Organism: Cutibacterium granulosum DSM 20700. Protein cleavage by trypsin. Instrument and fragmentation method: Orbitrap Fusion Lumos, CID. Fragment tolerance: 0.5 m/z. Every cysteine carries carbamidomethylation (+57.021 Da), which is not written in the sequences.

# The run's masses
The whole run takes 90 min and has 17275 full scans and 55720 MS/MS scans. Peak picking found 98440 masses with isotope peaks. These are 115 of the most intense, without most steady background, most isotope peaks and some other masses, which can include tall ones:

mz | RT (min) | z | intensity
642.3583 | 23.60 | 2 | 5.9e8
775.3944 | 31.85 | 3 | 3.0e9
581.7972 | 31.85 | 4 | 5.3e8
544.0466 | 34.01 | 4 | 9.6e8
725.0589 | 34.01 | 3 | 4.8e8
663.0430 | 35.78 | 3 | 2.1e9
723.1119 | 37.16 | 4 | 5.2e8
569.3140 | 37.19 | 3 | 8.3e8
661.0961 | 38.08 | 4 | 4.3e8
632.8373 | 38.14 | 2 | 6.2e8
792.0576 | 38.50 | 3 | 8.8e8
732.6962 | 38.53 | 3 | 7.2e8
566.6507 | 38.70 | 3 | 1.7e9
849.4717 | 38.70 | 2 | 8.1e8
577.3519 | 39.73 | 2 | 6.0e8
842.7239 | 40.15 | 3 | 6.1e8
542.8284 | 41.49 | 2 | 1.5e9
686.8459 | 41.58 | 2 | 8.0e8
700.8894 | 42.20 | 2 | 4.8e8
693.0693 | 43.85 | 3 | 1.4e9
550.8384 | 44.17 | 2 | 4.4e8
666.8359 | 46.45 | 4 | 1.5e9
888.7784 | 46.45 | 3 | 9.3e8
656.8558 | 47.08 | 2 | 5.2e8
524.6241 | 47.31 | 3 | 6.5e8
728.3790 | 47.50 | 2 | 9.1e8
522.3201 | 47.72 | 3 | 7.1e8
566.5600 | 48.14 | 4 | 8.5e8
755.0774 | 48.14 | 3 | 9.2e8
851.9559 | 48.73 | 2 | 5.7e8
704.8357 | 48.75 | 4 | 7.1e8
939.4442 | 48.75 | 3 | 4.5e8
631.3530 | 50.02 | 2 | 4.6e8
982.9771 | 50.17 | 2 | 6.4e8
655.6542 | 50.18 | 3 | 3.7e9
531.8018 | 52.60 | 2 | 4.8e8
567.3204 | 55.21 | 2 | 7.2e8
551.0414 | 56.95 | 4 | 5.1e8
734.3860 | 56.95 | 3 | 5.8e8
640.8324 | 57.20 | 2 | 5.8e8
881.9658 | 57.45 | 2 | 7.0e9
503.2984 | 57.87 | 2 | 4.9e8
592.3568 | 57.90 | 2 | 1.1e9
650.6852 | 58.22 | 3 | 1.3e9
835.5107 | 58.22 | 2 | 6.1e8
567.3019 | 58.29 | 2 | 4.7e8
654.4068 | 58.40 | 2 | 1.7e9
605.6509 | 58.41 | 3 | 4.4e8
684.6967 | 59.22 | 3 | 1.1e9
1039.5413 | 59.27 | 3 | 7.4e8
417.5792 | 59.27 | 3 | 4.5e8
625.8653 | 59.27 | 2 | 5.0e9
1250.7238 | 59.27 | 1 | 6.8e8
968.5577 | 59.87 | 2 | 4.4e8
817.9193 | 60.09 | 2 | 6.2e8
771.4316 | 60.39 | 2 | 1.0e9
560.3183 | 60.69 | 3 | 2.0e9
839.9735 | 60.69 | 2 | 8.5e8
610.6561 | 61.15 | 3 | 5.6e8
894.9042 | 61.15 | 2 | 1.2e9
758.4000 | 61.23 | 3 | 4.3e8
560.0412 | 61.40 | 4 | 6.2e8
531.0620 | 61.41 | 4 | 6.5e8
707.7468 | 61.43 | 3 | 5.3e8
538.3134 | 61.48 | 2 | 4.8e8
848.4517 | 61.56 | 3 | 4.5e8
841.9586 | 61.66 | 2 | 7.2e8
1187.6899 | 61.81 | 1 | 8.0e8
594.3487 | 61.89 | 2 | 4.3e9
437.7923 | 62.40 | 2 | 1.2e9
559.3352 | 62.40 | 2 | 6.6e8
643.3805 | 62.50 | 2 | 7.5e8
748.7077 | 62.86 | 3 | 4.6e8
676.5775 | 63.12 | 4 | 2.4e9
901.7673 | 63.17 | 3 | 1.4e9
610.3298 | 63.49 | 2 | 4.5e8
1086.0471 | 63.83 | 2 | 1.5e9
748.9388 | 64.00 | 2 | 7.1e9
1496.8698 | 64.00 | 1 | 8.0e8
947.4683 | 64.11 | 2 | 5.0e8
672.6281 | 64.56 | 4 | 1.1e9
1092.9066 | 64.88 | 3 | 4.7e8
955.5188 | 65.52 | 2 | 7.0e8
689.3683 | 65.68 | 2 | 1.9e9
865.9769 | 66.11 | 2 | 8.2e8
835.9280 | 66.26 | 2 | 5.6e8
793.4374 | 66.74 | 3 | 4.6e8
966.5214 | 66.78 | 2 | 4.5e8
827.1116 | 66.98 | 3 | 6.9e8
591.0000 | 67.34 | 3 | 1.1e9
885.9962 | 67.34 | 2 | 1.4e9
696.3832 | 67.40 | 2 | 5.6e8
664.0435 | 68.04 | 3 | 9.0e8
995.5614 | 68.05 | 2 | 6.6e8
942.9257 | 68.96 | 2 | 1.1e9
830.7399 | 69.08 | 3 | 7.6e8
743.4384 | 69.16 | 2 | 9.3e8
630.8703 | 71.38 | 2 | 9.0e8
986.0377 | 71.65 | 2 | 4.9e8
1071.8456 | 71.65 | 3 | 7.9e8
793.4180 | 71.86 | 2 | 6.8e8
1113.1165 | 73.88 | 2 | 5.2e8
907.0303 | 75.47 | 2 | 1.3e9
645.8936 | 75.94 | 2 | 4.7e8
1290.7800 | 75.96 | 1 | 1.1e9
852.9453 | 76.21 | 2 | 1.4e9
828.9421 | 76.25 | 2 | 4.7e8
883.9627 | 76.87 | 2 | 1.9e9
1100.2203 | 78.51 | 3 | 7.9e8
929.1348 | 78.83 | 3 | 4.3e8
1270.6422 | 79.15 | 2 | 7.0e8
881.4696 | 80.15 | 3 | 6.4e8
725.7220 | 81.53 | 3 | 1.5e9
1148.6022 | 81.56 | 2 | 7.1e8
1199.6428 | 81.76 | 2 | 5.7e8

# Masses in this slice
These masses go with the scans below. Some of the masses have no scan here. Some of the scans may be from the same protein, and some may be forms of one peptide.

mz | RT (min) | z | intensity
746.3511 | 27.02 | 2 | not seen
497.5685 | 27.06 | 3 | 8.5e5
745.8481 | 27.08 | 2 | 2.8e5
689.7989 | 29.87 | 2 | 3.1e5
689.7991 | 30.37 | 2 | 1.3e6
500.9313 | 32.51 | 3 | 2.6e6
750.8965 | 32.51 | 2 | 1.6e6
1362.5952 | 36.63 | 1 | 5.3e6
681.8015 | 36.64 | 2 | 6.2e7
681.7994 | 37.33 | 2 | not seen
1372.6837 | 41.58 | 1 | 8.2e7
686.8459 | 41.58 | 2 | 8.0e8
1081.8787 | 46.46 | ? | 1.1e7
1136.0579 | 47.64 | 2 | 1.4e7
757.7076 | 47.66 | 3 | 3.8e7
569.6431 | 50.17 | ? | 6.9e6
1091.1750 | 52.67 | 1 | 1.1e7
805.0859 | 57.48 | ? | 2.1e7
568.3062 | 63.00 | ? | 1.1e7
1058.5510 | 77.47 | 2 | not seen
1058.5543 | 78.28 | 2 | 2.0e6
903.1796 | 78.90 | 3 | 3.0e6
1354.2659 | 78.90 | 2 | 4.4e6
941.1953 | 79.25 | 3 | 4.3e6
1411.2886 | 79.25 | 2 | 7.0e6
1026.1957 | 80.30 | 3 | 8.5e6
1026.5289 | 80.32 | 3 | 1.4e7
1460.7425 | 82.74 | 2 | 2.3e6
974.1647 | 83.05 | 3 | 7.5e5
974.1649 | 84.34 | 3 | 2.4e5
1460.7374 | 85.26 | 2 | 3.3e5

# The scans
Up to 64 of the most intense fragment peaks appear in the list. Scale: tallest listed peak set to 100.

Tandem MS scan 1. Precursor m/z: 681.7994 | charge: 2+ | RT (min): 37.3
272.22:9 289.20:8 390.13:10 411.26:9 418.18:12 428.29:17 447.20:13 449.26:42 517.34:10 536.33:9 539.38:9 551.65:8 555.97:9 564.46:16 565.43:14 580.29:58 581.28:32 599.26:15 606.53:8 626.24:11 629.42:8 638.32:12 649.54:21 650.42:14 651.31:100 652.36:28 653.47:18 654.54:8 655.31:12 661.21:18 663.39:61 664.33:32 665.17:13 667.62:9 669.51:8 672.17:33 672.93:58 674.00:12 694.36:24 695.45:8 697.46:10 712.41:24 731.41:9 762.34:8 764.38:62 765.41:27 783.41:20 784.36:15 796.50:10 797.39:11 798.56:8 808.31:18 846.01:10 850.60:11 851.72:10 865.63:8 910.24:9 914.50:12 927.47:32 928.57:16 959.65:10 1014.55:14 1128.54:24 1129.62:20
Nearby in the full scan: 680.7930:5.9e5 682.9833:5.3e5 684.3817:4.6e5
Marked peaks:
  289.20 y2
  449.26 y3
  580.29 y4
  651.31 y5
  764.38 y6
  927.47 y7
  1014.55 y8
  536.33 y9++
  1128.54 y10
  599.26 b6
  712.41 b7
  783.41 b8
  914.50 b9
  272.22 y2-NH3
  418.18 b5-H2O
  694.36 b7-H2O
  672.93 prec-H2O++
  652.36 y5 iso1
  695.45 b7-H2O iso1
  928.57 y7 iso1
  1129.62 y10 iso1
Sequence: AYGGSYLAMCNR - secure, 99%

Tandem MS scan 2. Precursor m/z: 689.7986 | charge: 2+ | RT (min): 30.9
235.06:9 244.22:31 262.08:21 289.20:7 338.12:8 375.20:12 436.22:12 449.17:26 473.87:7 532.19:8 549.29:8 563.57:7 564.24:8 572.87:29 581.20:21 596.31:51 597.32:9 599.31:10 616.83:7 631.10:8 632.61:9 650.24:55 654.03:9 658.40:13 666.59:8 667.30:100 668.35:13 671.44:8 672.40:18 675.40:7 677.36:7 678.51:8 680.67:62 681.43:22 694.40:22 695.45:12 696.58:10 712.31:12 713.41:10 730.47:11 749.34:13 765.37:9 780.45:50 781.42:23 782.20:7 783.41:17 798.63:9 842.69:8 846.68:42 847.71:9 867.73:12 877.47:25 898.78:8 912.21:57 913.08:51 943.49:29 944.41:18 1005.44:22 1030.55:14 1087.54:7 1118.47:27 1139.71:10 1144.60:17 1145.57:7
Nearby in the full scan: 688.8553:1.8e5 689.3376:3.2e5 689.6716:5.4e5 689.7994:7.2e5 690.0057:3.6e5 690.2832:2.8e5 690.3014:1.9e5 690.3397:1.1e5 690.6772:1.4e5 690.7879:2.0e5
Against scan 1, this peptide measures about 16.00 Da heavier. Recurring here: scan 1's b6, b7, b8, y2 and y3. Moved by the same mass: scan 1's y4 to 596.31, y5 to 667.30, y6 to 780.45, y7 to 943.49, y8 to 1030.55.
Marked peaks:
  289.20 y2
  449.17 y3
  596.31 y4
  667.30 y5
  780.45 y6
  943.49 y7
  1030.55 y8
  1087.54 y9
  1144.60 y10
  572.87 y10++
  235.06 b2
  436.22 b5
  599.31 b6
  712.31 b7
  783.41 b8
  694.40 b7-H2O
  765.37 b8-H2O
  680.67 prec-H2O++
  597.32 y4 iso1
  668.35 y5 iso1
  695.45 b7-H2O iso1
  781.42 y6 iso1
  944.41 y7 iso1
  1145.57 y10 iso1
Sequence: AYGGSYLAM(ox)CNR - secure, 99%

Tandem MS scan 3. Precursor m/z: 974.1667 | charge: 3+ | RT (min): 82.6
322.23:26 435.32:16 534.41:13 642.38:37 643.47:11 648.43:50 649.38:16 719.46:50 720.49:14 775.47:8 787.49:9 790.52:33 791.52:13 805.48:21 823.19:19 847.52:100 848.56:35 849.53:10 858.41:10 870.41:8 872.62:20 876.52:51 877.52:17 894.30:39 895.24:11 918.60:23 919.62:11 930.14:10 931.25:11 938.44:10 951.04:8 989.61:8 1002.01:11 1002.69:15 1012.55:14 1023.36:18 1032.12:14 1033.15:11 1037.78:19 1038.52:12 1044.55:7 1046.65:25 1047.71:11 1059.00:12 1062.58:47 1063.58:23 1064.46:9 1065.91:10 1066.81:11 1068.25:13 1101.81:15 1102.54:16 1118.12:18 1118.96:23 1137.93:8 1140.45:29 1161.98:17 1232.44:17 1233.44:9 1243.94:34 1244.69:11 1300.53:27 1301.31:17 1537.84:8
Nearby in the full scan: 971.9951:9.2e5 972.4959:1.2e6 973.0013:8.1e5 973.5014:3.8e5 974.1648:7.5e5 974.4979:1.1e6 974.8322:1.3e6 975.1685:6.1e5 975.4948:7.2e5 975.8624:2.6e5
Marked peaks:
  322.23 y2
  435.32 y3
  534.41 y4
  648.43 y5
  719.46 y6
  790.52 y7
  847.52 y8
  918.60 y9
  989.61 y10
  1046.65 y11
  930.14 y19++
  1023.36 y20++
  1059.00 y21++
  1140.45 y22++
  642.38 b7
  805.48 b8
  876.52 b9
  1062.58 b10
  823.19 b16++
  1002.01 b20++
  1037.78 b21++
  1101.81 b23++
  1243.94 b26++
  1300.53 b27++
  858.41 b9-H2O
  1044.55 b10-H2O
  787.49 b15++ or b8-H2O
  872.62 b17++ or y18-H2O++
  643.47 b7 iso1
  649.38 y5 iso1
  720.49 y6 iso1
  791.52 y7 iso1
  848.56 y8 iso1
  877.52 b9 iso1
  919.62 y9 iso1
  1047.71 y11 iso1
  1063.58 b10 iso1
Sequence: DLGADAVYAWPTAEIAVMGAAGAANVIFR - secure, 99%

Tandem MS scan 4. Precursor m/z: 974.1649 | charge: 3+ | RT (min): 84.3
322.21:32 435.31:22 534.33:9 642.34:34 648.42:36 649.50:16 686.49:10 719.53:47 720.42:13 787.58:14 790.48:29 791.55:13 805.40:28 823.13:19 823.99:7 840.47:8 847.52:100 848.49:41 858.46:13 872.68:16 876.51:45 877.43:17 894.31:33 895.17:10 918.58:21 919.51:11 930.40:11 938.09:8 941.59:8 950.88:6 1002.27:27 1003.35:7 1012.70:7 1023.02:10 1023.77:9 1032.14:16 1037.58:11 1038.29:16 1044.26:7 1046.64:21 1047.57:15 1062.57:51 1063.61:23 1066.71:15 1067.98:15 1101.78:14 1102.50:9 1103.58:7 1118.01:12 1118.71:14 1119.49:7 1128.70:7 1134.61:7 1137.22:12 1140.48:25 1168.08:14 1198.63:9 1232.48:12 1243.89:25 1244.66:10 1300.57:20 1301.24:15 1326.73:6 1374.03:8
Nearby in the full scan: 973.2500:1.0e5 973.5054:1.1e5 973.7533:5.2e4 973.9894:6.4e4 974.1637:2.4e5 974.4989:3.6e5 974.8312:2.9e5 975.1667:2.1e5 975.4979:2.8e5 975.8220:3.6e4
The same precursor as scan 3, but 2 min later. Shared peaks include scan 3's y5, y6, y7, y8, y9, y11, y20++ and y22++.
Marked peaks:
  322.21 y2
  435.31 y3
  534.33 y4
  648.42 y5
  719.53 y6
  790.48 y7
  847.52 y8
  918.58 y9
  1046.64 y11
  1023.02 y20++
  1140.48 y22++
  642.34 b7
  805.40 b8
  876.51 b9
  1062.57 b10
  787.58 b15++
  823.13 b16++
  938.09 b18++
  1002.27 b20++
  1037.58 b21++
  1101.78 b23++
  1137.22 b24++
  1243.89 b26++
  1374.03 b28++
  858.46 b9-H2O
  872.68 b17++ or y18-H2O++
  649.50 y5 iso1
  720.42 y6 iso1
  791.55 y7 iso1
  848.49 y8 iso1
  877.43 b9 iso1
  919.51 y9 iso1
  1047.57 y11 iso1
  1063.61 b10 iso1
Sequence: DLGADAVYAWPTAEIAVMGAAGAANVIFR - probable, 90%

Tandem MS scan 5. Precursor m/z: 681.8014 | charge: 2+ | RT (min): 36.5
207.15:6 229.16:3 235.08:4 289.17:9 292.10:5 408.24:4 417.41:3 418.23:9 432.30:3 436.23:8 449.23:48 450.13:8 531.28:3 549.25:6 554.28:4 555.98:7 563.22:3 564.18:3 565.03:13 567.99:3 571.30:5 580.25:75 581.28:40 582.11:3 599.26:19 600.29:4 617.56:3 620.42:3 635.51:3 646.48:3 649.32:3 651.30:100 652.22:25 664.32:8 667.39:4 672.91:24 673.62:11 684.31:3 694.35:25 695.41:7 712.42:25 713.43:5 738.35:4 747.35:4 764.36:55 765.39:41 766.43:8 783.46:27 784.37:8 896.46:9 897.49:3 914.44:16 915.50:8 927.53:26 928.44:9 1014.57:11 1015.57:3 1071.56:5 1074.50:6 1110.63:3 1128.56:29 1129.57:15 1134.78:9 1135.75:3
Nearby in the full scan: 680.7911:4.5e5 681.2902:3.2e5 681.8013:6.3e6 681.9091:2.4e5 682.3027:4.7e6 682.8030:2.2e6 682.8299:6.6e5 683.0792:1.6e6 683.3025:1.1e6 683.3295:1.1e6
Same precursor as scan 1. Shared peaks include that scan's y2, y3, y4, y5, y6, y7, y8 and y10.
Marked peaks:
  289.17 y2
  449.23 y3
  580.25 y4
  651.30 y5
  764.36 y6
  927.53 y7
  1014.57 y8
  1071.56 y9
  1128.56 y10
  565.03 y10++
  646.48 y11++
  235.08 b2
  292.10 b3
  436.23 b5
  599.26 b6
  712.42 b7
  783.46 b8
  914.44 b9
  1074.50 b10
  563.22 y4-NH3
  747.35 y6-NH3
  418.23 b5-H2O
  694.35 b7-H2O
  896.46 b9-H2O
  207.15 a2
  408.24 a5
  571.30 a6
  672.91 prec-H2O++
  673.62 prec-NH3++
  450.13 y3 iso1
  600.29 b6 iso1
  652.22 y5 iso1
  695.41 b7-H2O iso1
  713.43 b7 iso1
  784.37 b8 iso1
  897.49 b9-H2O iso1
  915.50 b9 iso1
  928.44 y7 iso1
  1015.57 y8 iso1
  1129.57 y10 iso1
Sequence: AYGGSYLAMCNR - secure, 99%

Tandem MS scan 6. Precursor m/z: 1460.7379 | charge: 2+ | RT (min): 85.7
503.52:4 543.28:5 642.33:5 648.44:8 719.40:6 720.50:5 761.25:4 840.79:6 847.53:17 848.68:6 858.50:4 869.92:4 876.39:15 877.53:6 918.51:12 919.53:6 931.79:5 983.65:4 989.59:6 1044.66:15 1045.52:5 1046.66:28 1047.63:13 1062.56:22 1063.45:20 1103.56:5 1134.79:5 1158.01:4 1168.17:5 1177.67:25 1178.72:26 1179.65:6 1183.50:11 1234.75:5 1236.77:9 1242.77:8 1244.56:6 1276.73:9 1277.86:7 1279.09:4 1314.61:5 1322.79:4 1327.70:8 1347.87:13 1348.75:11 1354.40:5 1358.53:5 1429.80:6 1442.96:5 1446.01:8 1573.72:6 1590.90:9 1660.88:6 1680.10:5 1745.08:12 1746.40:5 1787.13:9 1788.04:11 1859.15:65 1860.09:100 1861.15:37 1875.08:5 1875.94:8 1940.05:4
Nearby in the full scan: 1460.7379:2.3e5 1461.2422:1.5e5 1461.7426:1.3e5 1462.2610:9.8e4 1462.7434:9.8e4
Same neutral mass as scan 4, in a different charge state. The peaks in common include scan 4's b7, b9, b10, y5, y6, y8, y9 and y11.
Marked peaks:
  648.44 y5
  719.40 y6
  847.53 y8
  918.51 y9
  989.59 y10
  1046.66 y11
  1177.67 y12
  1276.73 y13
  1347.87 y14
  1660.88 y17
  1859.15 y19
  543.28 b6
  642.33 b7
  876.39 b9
  1062.56 b10
  1573.72 b15
  1875.08 b18
  858.50 b9-H2O
  1044.66 b10-H2O
  1242.77 b12-H2O
  1314.61 b13-NH3
  848.68 y8 iso1
  877.53 b9 iso1
  919.53 y9 iso1
  1047.63 y11 iso1
  1277.86 y13 iso1
  1348.75 y14 iso1
Sequence: DLGADAVYAWPTAEIAVMGAAGAANVIFR - secure, 99%

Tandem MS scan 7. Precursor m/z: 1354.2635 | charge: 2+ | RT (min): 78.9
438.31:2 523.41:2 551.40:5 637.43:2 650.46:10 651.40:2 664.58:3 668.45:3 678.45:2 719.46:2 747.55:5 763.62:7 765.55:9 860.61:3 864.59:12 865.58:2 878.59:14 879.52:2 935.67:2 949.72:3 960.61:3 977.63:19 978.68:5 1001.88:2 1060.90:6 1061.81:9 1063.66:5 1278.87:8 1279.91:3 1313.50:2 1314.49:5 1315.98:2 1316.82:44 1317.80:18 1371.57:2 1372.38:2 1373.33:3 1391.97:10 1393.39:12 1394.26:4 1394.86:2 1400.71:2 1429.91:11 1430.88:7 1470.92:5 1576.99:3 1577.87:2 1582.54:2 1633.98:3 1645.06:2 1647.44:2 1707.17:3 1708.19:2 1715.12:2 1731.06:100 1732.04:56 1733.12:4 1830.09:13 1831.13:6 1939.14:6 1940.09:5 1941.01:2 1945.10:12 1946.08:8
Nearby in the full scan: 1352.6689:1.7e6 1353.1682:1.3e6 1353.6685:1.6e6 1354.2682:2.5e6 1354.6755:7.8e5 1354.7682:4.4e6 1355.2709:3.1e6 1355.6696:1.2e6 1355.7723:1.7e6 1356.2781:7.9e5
Marked peaks:
  678.45 y6
  935.67 y8
  1063.66 y9
  1316.82 y12
  1429.91 y13
  1576.99 y14
  1633.98 y15
  1731.06 y16
  1830.09 y17
  1945.10 y18
  551.40 b5
  664.58 b6
  763.62 b7
  878.59 b8
  977.63 b9
  1278.87 b12
  1391.97 b13
  1645.06 b16
  860.61 b8-H2O
  960.61 b9-NH3
  1470.92 b14-H2O
  949.72 a9
  879.52 b8 iso1
  978.68 b9 iso1
  1279.91 b12 iso1
  1317.80 y12 iso1
  1430.88 y13 iso1
  1577.87 y14 iso1
  1732.04 y16 iso1
  1831.13 y17 iso1
  1946.08 y18 iso1
Sequence: IPLVQLVDVPGFLPGVQQEYGGIIR - secure, 98%

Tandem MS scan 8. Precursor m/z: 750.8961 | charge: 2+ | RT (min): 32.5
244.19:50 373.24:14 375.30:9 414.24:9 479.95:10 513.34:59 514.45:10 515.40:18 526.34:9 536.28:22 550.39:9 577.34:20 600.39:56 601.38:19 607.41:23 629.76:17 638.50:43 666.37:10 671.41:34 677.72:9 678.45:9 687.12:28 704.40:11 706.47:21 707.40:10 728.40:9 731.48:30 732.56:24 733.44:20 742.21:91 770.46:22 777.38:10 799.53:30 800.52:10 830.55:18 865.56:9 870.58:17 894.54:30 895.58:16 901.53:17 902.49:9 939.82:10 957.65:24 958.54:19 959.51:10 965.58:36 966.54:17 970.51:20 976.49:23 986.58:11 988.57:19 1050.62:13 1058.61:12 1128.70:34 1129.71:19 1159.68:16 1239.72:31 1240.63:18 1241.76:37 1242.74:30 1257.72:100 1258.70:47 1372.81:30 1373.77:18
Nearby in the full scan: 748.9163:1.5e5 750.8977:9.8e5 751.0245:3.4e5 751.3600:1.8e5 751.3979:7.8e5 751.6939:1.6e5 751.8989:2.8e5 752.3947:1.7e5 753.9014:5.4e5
Marked peaks:
  244.19 y2
  515.40 y5
  731.48 y7
  894.54 y8
  965.58 y9
  1128.70 y10
  1241.76 y11
  1372.81 y12
  687.12 y12++
  373.24 b3
  536.28 b4
  607.41 b5
  770.46 b6
  986.58 b8
  1257.72 b11
  1239.72 b11-H2O
  742.21 prec-H2O++
  895.58 y8 iso1
  966.54 y9 iso1
  1129.71 y10 iso1
  1242.74 y11 iso1
  1258.70 b11 iso1
  1373.77 y12 iso1
Sequence: KMLYAYSEATVPK - secure, 99%

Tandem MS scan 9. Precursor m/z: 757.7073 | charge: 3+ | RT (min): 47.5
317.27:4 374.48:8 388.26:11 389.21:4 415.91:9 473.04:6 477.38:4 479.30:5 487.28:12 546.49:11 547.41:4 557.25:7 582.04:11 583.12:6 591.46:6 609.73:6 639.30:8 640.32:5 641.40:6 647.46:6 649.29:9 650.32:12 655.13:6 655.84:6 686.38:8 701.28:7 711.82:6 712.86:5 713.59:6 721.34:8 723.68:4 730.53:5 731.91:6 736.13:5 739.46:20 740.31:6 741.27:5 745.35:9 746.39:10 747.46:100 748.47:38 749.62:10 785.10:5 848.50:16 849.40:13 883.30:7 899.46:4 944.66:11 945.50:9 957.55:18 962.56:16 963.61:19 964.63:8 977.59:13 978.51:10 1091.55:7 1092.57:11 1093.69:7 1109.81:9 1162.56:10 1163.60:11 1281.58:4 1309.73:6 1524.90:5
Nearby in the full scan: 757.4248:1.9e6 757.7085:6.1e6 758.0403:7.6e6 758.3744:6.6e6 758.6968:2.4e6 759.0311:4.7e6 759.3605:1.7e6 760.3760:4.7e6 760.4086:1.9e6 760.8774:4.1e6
Marked peaks:
  317.27 y3
  388.26 y4
  487.28 y5
  650.32 y6
  747.46 y7
  374.48 y7++
  848.50 y8
  962.56 y9
  711.82 y13++
  557.25 b5
  686.38 b6
  977.59 b8
  1162.56 b10
  1309.73 b11
  1163.60 y11-NH3
  546.49 b9++ or y10-H2O++
  582.04 b10++ or y11-H2O++
  639.30 y12-NH3++ or y12-H2O++
  389.21 y4 iso1
  748.47 y7 iso1
  978.51 b8 iso1
Sequence: AEKIDEYQNAFNTPYVAAAR - secure, 99%

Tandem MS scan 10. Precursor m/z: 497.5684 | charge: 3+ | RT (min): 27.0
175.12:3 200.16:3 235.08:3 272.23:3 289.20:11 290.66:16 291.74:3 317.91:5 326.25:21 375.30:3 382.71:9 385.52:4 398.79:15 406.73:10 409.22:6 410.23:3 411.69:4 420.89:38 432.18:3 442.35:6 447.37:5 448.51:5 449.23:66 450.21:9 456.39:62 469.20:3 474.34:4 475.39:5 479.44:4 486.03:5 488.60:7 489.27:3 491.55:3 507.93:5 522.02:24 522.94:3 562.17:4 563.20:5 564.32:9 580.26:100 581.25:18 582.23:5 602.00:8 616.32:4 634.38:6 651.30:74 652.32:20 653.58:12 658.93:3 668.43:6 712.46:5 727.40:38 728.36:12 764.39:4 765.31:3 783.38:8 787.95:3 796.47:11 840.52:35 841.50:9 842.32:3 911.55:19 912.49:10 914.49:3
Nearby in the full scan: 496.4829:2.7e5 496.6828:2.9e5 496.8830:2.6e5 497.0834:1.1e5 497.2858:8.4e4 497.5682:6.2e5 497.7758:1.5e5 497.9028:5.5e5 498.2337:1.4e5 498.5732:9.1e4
Compared with scan 5, the neutral mass is about 128.10 Da heavier. Recurring here: scan 5's y2, y3, y4, y5 and y6. Shifted by that mass: that scan's b5 to 564.32 (b6 here), b6 to 727.40 (b7 here), b7 to 840.52 (b8 here), b8 to 911.55 (b9 here).
Marked peaks:
  175.12 y1
  289.20 y2
  449.23 y3
  580.26 y4
  290.66 y4++
  651.30 y5
  326.25 y5++
  764.39 y6
  382.71 y6++
  507.93 y8++
  200.16 b2
  564.32 b6
  727.40 b7
  840.52 b8
  420.89 b8++
  911.55 b9
  456.39 b9++
  522.02 b10++
  602.00 b11++
  658.93 b12++
  432.18 y3-NH3
  563.20 y4-NH3
  450.21 y3 iso1
  581.25 y4 iso1
  652.32 y5 iso1
  728.36 b7 iso1
  841.50 b8 iso1
  912.49 b9 iso1
Sequence: KAYGGSYLAMCNR - secure, 99%

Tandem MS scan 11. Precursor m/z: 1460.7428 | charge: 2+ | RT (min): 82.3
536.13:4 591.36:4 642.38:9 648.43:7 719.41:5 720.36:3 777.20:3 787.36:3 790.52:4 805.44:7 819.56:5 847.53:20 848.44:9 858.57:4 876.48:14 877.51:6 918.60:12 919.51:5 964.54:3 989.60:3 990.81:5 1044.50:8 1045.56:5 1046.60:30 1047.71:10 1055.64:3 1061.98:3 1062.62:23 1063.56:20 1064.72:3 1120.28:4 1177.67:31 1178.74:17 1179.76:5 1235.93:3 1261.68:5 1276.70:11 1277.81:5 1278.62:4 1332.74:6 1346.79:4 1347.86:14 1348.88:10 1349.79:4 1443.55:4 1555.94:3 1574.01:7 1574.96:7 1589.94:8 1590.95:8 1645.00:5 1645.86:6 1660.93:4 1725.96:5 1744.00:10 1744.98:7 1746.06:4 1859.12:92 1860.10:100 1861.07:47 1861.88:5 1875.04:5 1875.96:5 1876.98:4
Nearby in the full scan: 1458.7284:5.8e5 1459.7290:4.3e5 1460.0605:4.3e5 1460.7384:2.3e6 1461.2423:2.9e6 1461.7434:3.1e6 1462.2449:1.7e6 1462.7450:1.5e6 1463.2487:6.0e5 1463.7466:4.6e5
The same neutral mass as scan 4, at another charge, but 2 min earlier. The peaks in common include that scan's b9, b10, y5, y6, y7, y8, y9 and y11.
Marked peaks:
  648.43 y5
  719.41 y6
  790.52 y7
  847.53 y8
  918.60 y9
  989.60 y10
  1046.60 y11
  1177.67 y12
  1276.70 y13
  1347.86 y14
  1589.94 y16
  1660.93 y17
  1859.12 y19
  1346.79 y27++
  642.38 b7
  805.44 b8
  876.48 b9
  1062.62 b10
  1645.00 b16
  1875.04 b18
  787.36 b8-H2O
  858.57 b9-H2O
  1044.50 b10-H2O
  1555.94 b15-H2O
  1725.96 b17-H2O
  1744.00 b17 or y18-H2O
  877.51 b9 iso1
  919.51 y9 iso1
  1047.71 y11 iso1
  1178.74 y12 iso1
  1277.81 y13 iso1
  1348.88 y14 iso1
  1590.95 y16 iso1
  1645.86 b16 iso1
  1860.10 y19 iso1
  1875.96 b18 iso1
Sequence: DLGADAVYAWPTAEIAVMGAAGAANVIFR - secure, 99%

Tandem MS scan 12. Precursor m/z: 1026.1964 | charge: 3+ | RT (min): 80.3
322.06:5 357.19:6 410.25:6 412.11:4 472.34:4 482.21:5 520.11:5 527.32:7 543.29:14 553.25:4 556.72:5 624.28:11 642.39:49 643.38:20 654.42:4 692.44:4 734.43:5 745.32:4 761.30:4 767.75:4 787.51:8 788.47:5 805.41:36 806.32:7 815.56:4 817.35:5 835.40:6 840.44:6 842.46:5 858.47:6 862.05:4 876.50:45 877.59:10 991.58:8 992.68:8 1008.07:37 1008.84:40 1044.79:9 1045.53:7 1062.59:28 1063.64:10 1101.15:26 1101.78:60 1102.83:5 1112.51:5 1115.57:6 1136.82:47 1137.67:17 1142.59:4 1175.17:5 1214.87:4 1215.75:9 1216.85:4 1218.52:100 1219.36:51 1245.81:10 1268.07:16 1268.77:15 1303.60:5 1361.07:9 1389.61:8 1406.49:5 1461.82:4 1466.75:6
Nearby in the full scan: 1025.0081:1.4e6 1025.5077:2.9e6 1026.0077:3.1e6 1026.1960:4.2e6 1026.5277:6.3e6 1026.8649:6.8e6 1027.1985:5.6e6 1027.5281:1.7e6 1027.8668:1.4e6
Against scan 3, this peptide measures about 156.09 Da heavier. Recurring here: that scan's b7, b8, b9, b10 and b23++. Moved by the same mass, divided by the ion's charge: that scan's y19++ to 1008.07 (y20++ here), y20++ to 1101.15 (y21++ here), y21++ to 1136.82 (y22++ here), y22++ to 1218.52 (y23++ here).
Marked peaks:
  1008.07 y20++
  1101.15 y21++
  1136.82 y22++
  1218.52 y23++
  1268.07 y24++
  1361.07 y26++
  357.19 b4
  472.34 b5
  543.29 b6
  642.39 b7
  805.41 b8
  876.50 b9
  1062.59 b10
  1101.78 b23++
  624.28 b7-H2O
  643.38 b7 iso1
  806.32 b8 iso1
  877.59 b9 iso1
  1063.64 b10 iso1
Sequence: DLGADAVYAWPTAEIAVMGAAGAANVIFRR - uncertain, 60%

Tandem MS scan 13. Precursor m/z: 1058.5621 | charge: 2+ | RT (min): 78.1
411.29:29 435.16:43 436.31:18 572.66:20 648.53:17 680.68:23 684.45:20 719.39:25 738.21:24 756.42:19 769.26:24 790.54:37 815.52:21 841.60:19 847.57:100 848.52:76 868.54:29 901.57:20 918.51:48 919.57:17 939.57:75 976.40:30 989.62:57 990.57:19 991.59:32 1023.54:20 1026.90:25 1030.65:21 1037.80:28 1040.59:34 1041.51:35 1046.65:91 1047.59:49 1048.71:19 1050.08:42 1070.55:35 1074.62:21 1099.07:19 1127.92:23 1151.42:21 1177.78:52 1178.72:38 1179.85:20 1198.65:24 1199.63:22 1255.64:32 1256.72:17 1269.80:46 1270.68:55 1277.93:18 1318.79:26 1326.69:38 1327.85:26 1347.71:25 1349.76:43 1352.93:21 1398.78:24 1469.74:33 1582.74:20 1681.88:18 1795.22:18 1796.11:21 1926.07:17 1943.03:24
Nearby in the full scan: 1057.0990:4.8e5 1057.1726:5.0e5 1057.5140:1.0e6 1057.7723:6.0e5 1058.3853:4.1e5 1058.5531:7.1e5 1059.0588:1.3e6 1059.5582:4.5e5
Relative to scan 6, this peptide measures about 804.35 Da lighter. Shared peaks include scan 6's y5, y6, y8, y9, y10, y11, y12 and y14. Moved by the same mass: scan 6's b18 to 1070.55 (b10 here).
Marked peaks:
  435.16 y3
  648.53 y5
  719.39 y6
  790.54 y7
  847.57 y8
  918.51 y9
  989.62 y10
  1046.65 y11
  1177.78 y12
  1347.71 y14
  939.57 b9
  1070.55 b10
  1198.65 b12
  1269.80 b13
  1326.69 b14
  1582.74 b17
  1681.88 b18
  901.57 y9-NH3
  919.57 y9 iso1
  990.57 y10 iso1
  1047.59 y11 iso1
  1178.72 y12 iso1
  1199.63 b12 iso1
  1327.85 b14 iso1
Sequence: AWPTAEIAVMGAAGAANVIFR - secure, 99%

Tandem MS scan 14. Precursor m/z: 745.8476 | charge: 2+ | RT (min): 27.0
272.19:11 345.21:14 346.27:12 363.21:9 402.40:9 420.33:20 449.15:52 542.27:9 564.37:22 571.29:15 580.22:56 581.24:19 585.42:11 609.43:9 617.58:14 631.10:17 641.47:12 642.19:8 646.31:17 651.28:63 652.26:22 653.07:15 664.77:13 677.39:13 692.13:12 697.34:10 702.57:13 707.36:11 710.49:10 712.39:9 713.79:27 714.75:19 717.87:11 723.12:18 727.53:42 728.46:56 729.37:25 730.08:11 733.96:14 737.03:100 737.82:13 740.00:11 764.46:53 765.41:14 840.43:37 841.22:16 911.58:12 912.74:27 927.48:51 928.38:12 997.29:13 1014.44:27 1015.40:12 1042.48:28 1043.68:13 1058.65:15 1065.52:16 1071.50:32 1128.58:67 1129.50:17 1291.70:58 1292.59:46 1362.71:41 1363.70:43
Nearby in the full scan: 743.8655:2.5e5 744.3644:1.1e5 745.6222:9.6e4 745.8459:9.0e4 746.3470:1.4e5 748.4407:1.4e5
The same neutral mass as scan 10, at another charge and at about the same time. Recurring here: that scan's b6, b7, b8, b9, y3, y4, y5 and y6.
Marked peaks:
  449.15 y3
  580.22 y4
  651.28 y5
  764.46 y6
  927.48 y7
  1014.44 y8
  1071.50 y9
  1128.58 y10
  1291.70 y11
  646.31 y11++
  1362.71 y12
  363.21 b3
  420.33 b4
  564.37 b6
  727.53 b7
  840.43 b8
  911.58 b9
  1042.48 b10
  272.19 y2-NH3
  345.21 b3-H2O
  402.40 b4-H2O
  710.49 b7-NH3
  737.03 prec-H2O++
  581.24 y4 iso1
  652.26 y5 iso1
  765.41 y6 iso1
  928.38 y7 iso1
  1015.40 y8 iso1
  1129.50 y10 iso1
  1292.59 y11 iso1
  1363.70 y12 iso1
Sequence: KAYGGSYLAMCNR - secure, 99%

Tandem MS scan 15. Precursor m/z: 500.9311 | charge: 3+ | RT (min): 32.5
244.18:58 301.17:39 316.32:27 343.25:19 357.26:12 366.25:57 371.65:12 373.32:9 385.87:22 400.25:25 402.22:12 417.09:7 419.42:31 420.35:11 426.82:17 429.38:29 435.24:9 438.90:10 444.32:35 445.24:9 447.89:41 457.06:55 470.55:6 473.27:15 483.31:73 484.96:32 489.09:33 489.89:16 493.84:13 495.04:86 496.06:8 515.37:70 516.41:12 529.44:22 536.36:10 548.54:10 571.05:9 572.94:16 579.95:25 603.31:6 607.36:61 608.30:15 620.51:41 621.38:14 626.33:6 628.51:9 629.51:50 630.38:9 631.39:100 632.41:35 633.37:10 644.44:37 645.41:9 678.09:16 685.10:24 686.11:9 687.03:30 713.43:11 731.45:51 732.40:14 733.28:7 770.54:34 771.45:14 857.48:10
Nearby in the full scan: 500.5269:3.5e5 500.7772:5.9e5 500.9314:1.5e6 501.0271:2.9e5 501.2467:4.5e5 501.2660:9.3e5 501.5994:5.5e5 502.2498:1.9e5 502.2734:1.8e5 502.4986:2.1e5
Same neutral mass as scan 8, in a different charge state and at about the same time. The peaks in common include that scan's b3, b4, b5, b6, y2, y5, y7 and y12++.
Marked peaks:
  244.18 y2
  343.25 y3
  444.32 y4
  515.37 y5
  644.44 y6
  731.45 y7
  366.25 y7++
  447.89 y8++
  483.31 y9++
  687.03 y12++
  373.32 b3
  536.36 b4
  607.36 b5
  770.54 b6
  385.87 b6++
  857.48 b7
  429.38 b7++
  493.84 b8++
  529.44 b9++
  579.95 b10++
  629.51 b11++
  626.33 y6-H2O
  678.09 b12++ or y12-H2O++
  495.04 prec-H2O+++
  445.24 y4 iso1
  516.41 y5 iso1
  608.30 b5 iso1
  645.41 y6 iso1
  732.40 y7 iso1
  771.45 b6 iso1
Sequence: KMLYAYSEATVPK - secure, 99%

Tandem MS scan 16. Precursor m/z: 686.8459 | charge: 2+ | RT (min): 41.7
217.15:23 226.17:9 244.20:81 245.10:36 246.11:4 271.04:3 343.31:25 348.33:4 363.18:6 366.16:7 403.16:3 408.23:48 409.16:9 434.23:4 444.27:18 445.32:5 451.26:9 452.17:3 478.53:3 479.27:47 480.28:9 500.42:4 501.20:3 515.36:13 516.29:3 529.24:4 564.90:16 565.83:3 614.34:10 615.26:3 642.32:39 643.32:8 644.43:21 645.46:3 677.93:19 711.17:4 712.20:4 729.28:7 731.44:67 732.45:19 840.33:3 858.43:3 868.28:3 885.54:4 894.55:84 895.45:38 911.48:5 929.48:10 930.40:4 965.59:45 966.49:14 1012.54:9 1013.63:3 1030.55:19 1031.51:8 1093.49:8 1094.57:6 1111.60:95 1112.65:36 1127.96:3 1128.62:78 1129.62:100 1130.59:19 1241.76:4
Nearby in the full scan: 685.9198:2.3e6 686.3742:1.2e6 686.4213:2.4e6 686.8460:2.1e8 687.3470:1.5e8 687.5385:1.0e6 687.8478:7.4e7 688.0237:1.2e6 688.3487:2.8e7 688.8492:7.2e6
Compared with scan 15, this peptide measures about 128.09 Da lighter. Recurring here: that scan's y2, y3, y4, y5, y6, y7 and y7++. Moved by the same mass: scan 15's b4 to 408.23 (b3 here), b5 to 479.27 (b4 here), b6 to 642.32 (b5 here), b7 to 729.28 (b6 here).
Marked peaks:
  244.20 y2
  343.31 y3
  444.27 y4
  515.36 y5
  644.43 y6
  731.44 y7
  366.16 y7++
  894.55 y8
  965.59 y9
  1128.62 y10
  564.90 y10++
  1241.76 y11
  408.23 b3
  479.27 b4
  642.32 b5
  729.28 b6
  858.43 b7
  929.48 b8
  1030.55 b9
  1129.62 b10
  226.17 y2-H2O
  840.33 b7-H2O
  911.48 b8-H2O
  1012.54 b9-H2O
  217.15 a2
  451.26 a4
  614.34 a5
  1111.60 b10-H2O or y10-NH3
  677.93 prec-H2O++
  409.16 b3 iso1
  445.32 y4 iso1
  480.28 b4 iso1
  516.29 y5 iso1
  643.32 b5 iso1
  645.46 y6 iso1
  732.45 y7 iso1
  895.45 y8 iso1
  930.40 b8 iso1
  966.49 y9 iso1
  1013.63 b9-H2O iso1
  1031.51 b9 iso1
  1130.59 b10 iso1
Sequence: MLYAYSEATVPK - secure, 99%

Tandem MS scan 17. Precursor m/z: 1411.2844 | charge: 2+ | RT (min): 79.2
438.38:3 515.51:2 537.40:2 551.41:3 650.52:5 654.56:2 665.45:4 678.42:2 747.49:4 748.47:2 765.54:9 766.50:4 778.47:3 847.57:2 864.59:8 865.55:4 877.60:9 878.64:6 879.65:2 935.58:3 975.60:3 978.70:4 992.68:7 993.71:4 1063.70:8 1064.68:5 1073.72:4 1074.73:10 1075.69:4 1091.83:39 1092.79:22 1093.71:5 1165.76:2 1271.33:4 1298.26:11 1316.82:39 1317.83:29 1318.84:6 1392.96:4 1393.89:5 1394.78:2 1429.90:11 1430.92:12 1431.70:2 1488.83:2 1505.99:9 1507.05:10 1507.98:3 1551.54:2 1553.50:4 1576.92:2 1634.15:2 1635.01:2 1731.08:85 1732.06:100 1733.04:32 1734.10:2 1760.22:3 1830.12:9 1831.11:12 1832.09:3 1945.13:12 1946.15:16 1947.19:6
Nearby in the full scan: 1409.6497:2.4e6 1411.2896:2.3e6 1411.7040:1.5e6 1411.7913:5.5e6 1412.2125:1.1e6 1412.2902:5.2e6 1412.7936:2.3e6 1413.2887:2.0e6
Relative to scan 7, this peptide measures about 114.04 Da heavier. The peaks in common include scan 7's y8, y9, y12, y13, y14, y16, y17 and y18. Shifted by that mass: scan 7's b5 to 665.45 (b6 here), b6 to 778.47 (b7 here), b7 to 877.60 (b8 here), b8 to 992.68 (b9 here), b9 to 1091.83 (b10 here).
Marked peaks:
  515.51 y5
  678.42 y6
  935.58 y8
  1063.70 y9
  1316.82 y12
  1429.90 y13
  1576.92 y14
  1731.08 y16
  1830.12 y17
  1945.13 y18
  438.38 b4
  537.40 b5
  665.45 b6
  778.47 b7
  877.60 b8
  992.68 b9
  1091.83 b10
  1392.96 b13
  1505.99 b14
  975.60 b9-NH3
  1073.72 b10-H2O
  1074.73 b10-NH3
  878.64 b8 iso1
  993.71 b9 iso1
  1064.68 y9 iso1
  1075.69 b10-NH3 iso1
  1092.79 b10 iso1
  1317.83 y12 iso1
  1430.92 y13 iso1
  1507.05 b14 iso1
  1732.06 y16 iso1
  1831.11 y17 iso1
  1946.15 y18 iso1
Sequence: NIPLVQLVDVPGFLPGVQQEYGGIIR - secure, 99%

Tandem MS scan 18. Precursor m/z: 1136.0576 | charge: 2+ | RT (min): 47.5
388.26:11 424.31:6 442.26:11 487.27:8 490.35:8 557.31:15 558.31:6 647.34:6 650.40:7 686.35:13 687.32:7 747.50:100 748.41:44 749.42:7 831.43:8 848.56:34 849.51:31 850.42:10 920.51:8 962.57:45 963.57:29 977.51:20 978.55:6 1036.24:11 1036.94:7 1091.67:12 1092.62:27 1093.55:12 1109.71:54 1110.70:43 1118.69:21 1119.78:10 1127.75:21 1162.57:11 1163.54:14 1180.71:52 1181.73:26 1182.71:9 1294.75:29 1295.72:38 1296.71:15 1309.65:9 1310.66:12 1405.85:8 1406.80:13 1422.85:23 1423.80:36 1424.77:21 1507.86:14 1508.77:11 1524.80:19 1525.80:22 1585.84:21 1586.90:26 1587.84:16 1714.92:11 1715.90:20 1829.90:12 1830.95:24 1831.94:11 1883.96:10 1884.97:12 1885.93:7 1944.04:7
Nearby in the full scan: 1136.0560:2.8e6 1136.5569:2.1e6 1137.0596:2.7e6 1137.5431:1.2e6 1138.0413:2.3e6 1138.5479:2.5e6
The same neutral mass as scan 9, in a different charge state and at about the same time. Recurring here: that scan's b10, b11, y4, y5, y6, y7, y8 and y9.
Marked peaks:
  388.26 y4
  487.27 y5
  650.40 y6
  747.50 y7
  848.56 y8
  962.57 y9
  1109.71 y10
  1180.71 y11
  1294.75 y12
  1422.85 y13
  1585.84 y14
  1714.92 y15
  1829.90 y16
  1036.24 y18++
  442.26 b4
  557.31 b5
  686.35 b6
  977.51 b8
  1162.57 b10
  1309.65 b11
  1423.80 b12
  1524.80 b13
  1883.96 b16
  1092.62 y10-NH3
  424.31 b4-H2O
  831.43 b7-H2O
  1406.80 b12-NH3
  1507.86 b13-NH3
  1091.67 b9 or y10-H2O
  1405.85 y13-NH3 or b12-H2O
  558.31 b5 iso1
  687.32 b6 iso1
  748.41 y7 iso1
  963.57 y9 iso1
  978.55 b8 iso1
  1093.55 y10-NH3 iso1
  1110.70 y10 iso1
  1181.73 y11 iso1
  1424.77 b12 iso1
  1508.77 b13-NH3 iso1
  1525.80 b13 iso1
  1884.97 b16 iso1
Sequence: AEKIDEYQNAFNTPYVAAAR - secure, 99%

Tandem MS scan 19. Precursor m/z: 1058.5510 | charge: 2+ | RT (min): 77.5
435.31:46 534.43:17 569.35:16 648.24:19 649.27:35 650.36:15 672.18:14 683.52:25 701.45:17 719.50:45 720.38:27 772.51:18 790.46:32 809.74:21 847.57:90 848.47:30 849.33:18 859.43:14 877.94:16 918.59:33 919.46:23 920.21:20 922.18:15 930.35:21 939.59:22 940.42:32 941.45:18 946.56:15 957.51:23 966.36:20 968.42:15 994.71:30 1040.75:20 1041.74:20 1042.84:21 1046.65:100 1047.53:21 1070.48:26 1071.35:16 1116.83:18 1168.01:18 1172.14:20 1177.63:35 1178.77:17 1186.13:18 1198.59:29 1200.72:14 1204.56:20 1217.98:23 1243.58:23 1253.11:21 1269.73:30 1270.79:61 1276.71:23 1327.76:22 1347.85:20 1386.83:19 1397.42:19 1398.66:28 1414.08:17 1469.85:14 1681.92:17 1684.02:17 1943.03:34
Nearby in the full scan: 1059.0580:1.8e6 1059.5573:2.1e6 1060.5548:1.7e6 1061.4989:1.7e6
The same precursor as scan 13. Shared peaks include that scan's y3, y6, y7, y8, y9, y11, y12 and y14.
Marked peaks:
  435.31 y3
  534.43 y4
  719.50 y6
  790.46 y7
  847.57 y8
  918.59 y9
  1046.65 y11
  1177.63 y12
  1276.71 y13
  1347.85 y14
  939.59 b9
  1070.48 b10
  1198.59 b12
  1269.73 b13
  1681.92 b18
  701.45 y6-H2O
  772.51 y7-H2O
  720.38 y6 iso1
  848.47 y8 iso1
  919.46 y9 iso1
  1047.53 y11 iso1
  1071.35 b10 iso1
  1178.77 y12 iso1
Sequence: AWPTAEIAVMGAAGAANVIFR - secure, 99%

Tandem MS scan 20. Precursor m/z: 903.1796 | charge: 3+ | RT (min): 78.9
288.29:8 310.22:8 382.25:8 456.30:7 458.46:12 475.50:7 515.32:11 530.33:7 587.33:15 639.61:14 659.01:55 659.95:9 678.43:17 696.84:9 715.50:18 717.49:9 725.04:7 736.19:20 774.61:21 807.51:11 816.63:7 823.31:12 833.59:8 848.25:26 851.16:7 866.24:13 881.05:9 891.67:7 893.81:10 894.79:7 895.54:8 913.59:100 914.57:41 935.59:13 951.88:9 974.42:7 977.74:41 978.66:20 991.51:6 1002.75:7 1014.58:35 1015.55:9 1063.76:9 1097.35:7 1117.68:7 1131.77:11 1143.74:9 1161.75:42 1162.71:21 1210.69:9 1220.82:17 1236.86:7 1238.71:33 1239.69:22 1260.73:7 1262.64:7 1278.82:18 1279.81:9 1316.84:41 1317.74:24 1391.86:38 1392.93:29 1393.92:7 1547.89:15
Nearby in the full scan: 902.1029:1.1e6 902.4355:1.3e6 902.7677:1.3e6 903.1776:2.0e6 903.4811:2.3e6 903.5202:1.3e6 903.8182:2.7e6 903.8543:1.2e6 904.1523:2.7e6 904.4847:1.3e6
The same neutral mass as scan 7, in a different charge state and at about the same time. Recurring here: scan 7's b9, b12, b13, y6, y8, y9 and y12.
Marked peaks:
  288.29 y2
  458.46 y4
  515.32 y5
  678.43 y6
  807.51 y7
  935.59 y8
  1063.76 y9
  1162.71 y10
  1316.84 y12
  659.01 y12++
  715.50 y13++
  866.24 y16++
  977.74 b9
  1131.77 b11
  1278.82 b12
  1391.86 b13
  696.84 b13++
  823.31 b16++
  1097.35 b20++
  1210.69 b23++
  1260.73 b12-H2O
  736.19 b14-H2O++
  978.66 b9 iso1
  1279.81 b12 iso1
  1317.74 y12 iso1
  1392.93 b13 iso1
Sequence: IPLVQLVDVPGFLPGVQQEYGGIIR - secure, 99%

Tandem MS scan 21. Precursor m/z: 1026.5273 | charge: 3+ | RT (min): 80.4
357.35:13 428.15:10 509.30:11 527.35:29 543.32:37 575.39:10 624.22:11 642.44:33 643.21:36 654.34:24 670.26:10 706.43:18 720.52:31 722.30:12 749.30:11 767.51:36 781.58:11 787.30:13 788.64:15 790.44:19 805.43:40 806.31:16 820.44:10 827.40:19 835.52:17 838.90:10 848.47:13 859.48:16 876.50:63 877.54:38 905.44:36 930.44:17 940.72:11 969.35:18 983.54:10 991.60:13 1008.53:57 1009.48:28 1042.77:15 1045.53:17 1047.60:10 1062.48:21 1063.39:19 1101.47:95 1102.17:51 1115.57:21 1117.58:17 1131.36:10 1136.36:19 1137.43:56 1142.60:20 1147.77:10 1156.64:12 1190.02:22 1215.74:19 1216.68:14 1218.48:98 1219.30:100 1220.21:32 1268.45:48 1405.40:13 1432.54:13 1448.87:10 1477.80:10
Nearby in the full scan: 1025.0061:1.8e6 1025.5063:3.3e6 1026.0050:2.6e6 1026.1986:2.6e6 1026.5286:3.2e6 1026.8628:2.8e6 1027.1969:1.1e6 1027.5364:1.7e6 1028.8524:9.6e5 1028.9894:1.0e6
Marked peaks:
  1008.53 y20++
  1218.48 y23++
  1268.45 y24++
  357.35 b4
  543.32 b6
  642.44 b7
  1062.48 b10
  848.47 a9
  805.43 y6 or b8
  859.48 y7-NH3 or b9-NH3
  876.50 y7 or b9
  1101.47 b23++ or y21++
  1137.43 y22++ or b24++
Sequence: DLGADAVYAWPTAEIAVMGAAGAAN(deam)VIFRR - outside chance, 30%

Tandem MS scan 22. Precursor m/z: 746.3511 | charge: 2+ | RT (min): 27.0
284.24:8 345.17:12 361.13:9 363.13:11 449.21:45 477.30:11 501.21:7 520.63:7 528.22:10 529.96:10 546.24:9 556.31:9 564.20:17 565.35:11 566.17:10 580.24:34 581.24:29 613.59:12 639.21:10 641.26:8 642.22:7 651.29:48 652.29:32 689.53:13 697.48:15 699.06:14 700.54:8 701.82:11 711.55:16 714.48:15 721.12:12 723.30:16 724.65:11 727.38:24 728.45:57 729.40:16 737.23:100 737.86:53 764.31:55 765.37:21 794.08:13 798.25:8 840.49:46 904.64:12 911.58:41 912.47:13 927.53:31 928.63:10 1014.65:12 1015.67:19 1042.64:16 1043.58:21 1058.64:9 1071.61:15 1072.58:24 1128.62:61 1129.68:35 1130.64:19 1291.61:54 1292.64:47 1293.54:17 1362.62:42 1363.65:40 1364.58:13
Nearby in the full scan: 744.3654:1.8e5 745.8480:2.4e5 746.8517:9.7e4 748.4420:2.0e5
Marked peaks:
  449.21 y3
  580.24 y4
  651.29 y5
  764.31 y6
  927.53 y7
  1071.61 y9
  1128.62 y10
  1291.61 y11
  1362.62 y12
  363.13 b3
  477.30 b5
  564.20 b6
  727.38 b7
  840.49 b8
  911.58 b9
  1042.64 b10
  345.17 b3-H2O
  546.24 b6-H2O
  737.23 prec-H2O++
  765.37 y6 iso1
  912.47 b9 iso1
  928.63 y7 iso1
  1129.68 y10 iso1
  1292.64 y11 iso1
  1363.65 y12 iso1
Sequence: KAYGGSYLAMCNR via the M+1 peak - secure, 99%

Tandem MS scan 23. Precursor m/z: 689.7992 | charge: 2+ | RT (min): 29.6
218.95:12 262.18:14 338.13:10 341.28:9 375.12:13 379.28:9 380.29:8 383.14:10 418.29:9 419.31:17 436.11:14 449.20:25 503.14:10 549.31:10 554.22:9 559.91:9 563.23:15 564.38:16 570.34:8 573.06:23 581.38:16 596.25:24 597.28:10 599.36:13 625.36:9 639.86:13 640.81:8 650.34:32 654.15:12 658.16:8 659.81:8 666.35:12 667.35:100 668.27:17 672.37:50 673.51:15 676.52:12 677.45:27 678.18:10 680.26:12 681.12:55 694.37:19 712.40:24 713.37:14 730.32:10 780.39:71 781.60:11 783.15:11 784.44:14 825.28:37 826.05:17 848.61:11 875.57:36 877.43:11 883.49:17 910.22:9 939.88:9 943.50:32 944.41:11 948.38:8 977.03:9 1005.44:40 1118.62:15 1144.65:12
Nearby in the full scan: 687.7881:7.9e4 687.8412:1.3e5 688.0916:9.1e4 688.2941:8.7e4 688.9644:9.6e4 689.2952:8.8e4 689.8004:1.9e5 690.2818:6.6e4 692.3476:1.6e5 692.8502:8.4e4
Same precursor as scan 2. Recurring here: scan 2's b6, b7, y3, y4, y5, y6, y7 and y10.
Marked peaks:
  449.20 y3
  596.25 y4
  667.35 y5
  780.39 y6
  943.50 y7
  1144.65 y10
  436.11 b5
  599.36 b6
  712.40 b7
  418.29 b5-H2O
  581.38 b6-H2O
  694.37 b7-H2O
  681.12 prec-H2O++
  597.28 y4 iso1
  668.27 y5 iso1
  713.37 b7 iso1
  944.41 y7 iso1
Sequence: AYGGSYLAM(ox)CNR - secure, 99%

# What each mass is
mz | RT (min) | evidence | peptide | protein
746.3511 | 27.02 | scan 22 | KAYGGSYLAMCNR via the M+1 peak | Methylmalonyl-CoA carboxyltransferase (U1EZ43)
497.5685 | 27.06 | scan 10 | KAYGGSYLAMCNR | Methylmalonyl-CoA carboxyltransferase (U1EZ43)
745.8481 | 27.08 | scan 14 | KAYGGSYLAMCNR | Methylmalonyl-CoA carboxyltransferase (U1EZ43)
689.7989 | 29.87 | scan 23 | AYGGSYLAM(ox)CNR | Methylmalonyl-CoA carboxyltransferase (U1EZ43)
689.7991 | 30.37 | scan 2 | AYGGSYLAM(ox)CNR | Methylmalonyl-CoA carboxyltransferase (U1EZ43)
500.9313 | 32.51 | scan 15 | KMLYAYSEATVPK | Methylmalonyl-CoA carboxyltransferase (U1EZ43)
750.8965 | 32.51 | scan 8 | KMLYAYSEATVPK | Methylmalonyl-CoA carboxyltransferase (U1EZ43)
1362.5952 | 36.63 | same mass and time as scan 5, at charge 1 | AYGGSYLAMCNR | Methylmalonyl-CoA carboxyltransferase (U1EZ43)
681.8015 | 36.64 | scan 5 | AYGGSYLAMCNR | Methylmalonyl-CoA carboxyltransferase (U1EZ43)
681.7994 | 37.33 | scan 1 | AYGGSYLAMCNR | Methylmalonyl-CoA carboxyltransferase (U1EZ43)
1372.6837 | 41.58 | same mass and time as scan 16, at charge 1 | MLYAYSEATVPK | Methylmalonyl-CoA carboxyltransferase (U1EZ43)
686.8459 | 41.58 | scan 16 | MLYAYSEATVPK | Methylmalonyl-CoA carboxyltransferase (U1EZ43)
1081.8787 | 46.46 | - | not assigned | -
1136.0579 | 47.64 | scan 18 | AEKIDEYQNAFNTPYVAAAR | Methylmalonyl-CoA carboxyltransferase (U1EZ43)
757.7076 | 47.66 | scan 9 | AEKIDEYQNAFNTPYVAAAR | Methylmalonyl-CoA carboxyltransferase (U1EZ43)
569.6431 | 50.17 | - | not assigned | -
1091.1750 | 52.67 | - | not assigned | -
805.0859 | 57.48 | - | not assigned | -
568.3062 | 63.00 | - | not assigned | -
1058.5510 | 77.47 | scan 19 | AWPTAEIAVMGAAGAANVIFR | Methylmalonyl-CoA carboxyltransferase (U1EZ43)
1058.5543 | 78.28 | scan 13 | AWPTAEIAVMGAAGAANVIFR | Methylmalonyl-CoA carboxyltransferase (U1EZ43)
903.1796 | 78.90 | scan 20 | IPLVQLVDVPGFLPGVQQEYGGIIR | Methylmalonyl-CoA carboxyltransferase (U1EZ43)
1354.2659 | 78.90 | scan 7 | IPLVQLVDVPGFLPGVQQEYGGIIR | Methylmalonyl-CoA carboxyltransferase (U1EZ43)
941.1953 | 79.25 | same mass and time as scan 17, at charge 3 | NIPLVQLVDVPGFLPGVQQEYGGIIR | Methylmalonyl-CoA carboxyltransferase (U1EZ43)
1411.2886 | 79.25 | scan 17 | NIPLVQLVDVPGFLPGVQQEYGGIIR | Methylmalonyl-CoA carboxyltransferase (U1EZ43)
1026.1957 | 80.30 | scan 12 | DLGADAVYAWPTAEIAVMGAAGAANVIFRR (uncertain) | Methylmalonyl-CoA carboxyltransferase (U1EZ43), if the peptide is right
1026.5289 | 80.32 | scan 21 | DLGADAVYAWPTAEIAVMGAAGAAN(deam)VIFRR (only a guess) | Methylmalonyl-CoA carboxyltransferase (U1EZ43), if the peptide is right
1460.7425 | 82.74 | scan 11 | DLGADAVYAWPTAEIAVMGAAGAANVIFR | Methylmalonyl-CoA carboxyltransferase (U1EZ43)
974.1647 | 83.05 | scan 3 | DLGADAVYAWPTAEIAVMGAAGAANVIFR | Methylmalonyl-CoA carboxyltransferase (U1EZ43)
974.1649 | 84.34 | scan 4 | DLGADAVYAWPTAEIAVMGAAGAANVIFR | Methylmalonyl-CoA carboxyltransferase (U1EZ43)
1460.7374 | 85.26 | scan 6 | DLGADAVYAWPTAEIAVMGAAGAANVIFR | Methylmalonyl-CoA carboxyltransferase (U1EZ43)

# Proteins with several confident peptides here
- Scans 1, 2, 3, 4, 5, 6, 7, 8, 9, 10, 11, 13, 14, 15, 16, 17, 18, 19, 20, 22 and 23: 9 peptides of Methylmalonyl-CoA carboxyltransferase (H641_04588, U1EZ43). These scans cover residues 362-387, 391-403, 410-451 and 465-484 of its 524 residues. Scans 12 and 21 may belong here too.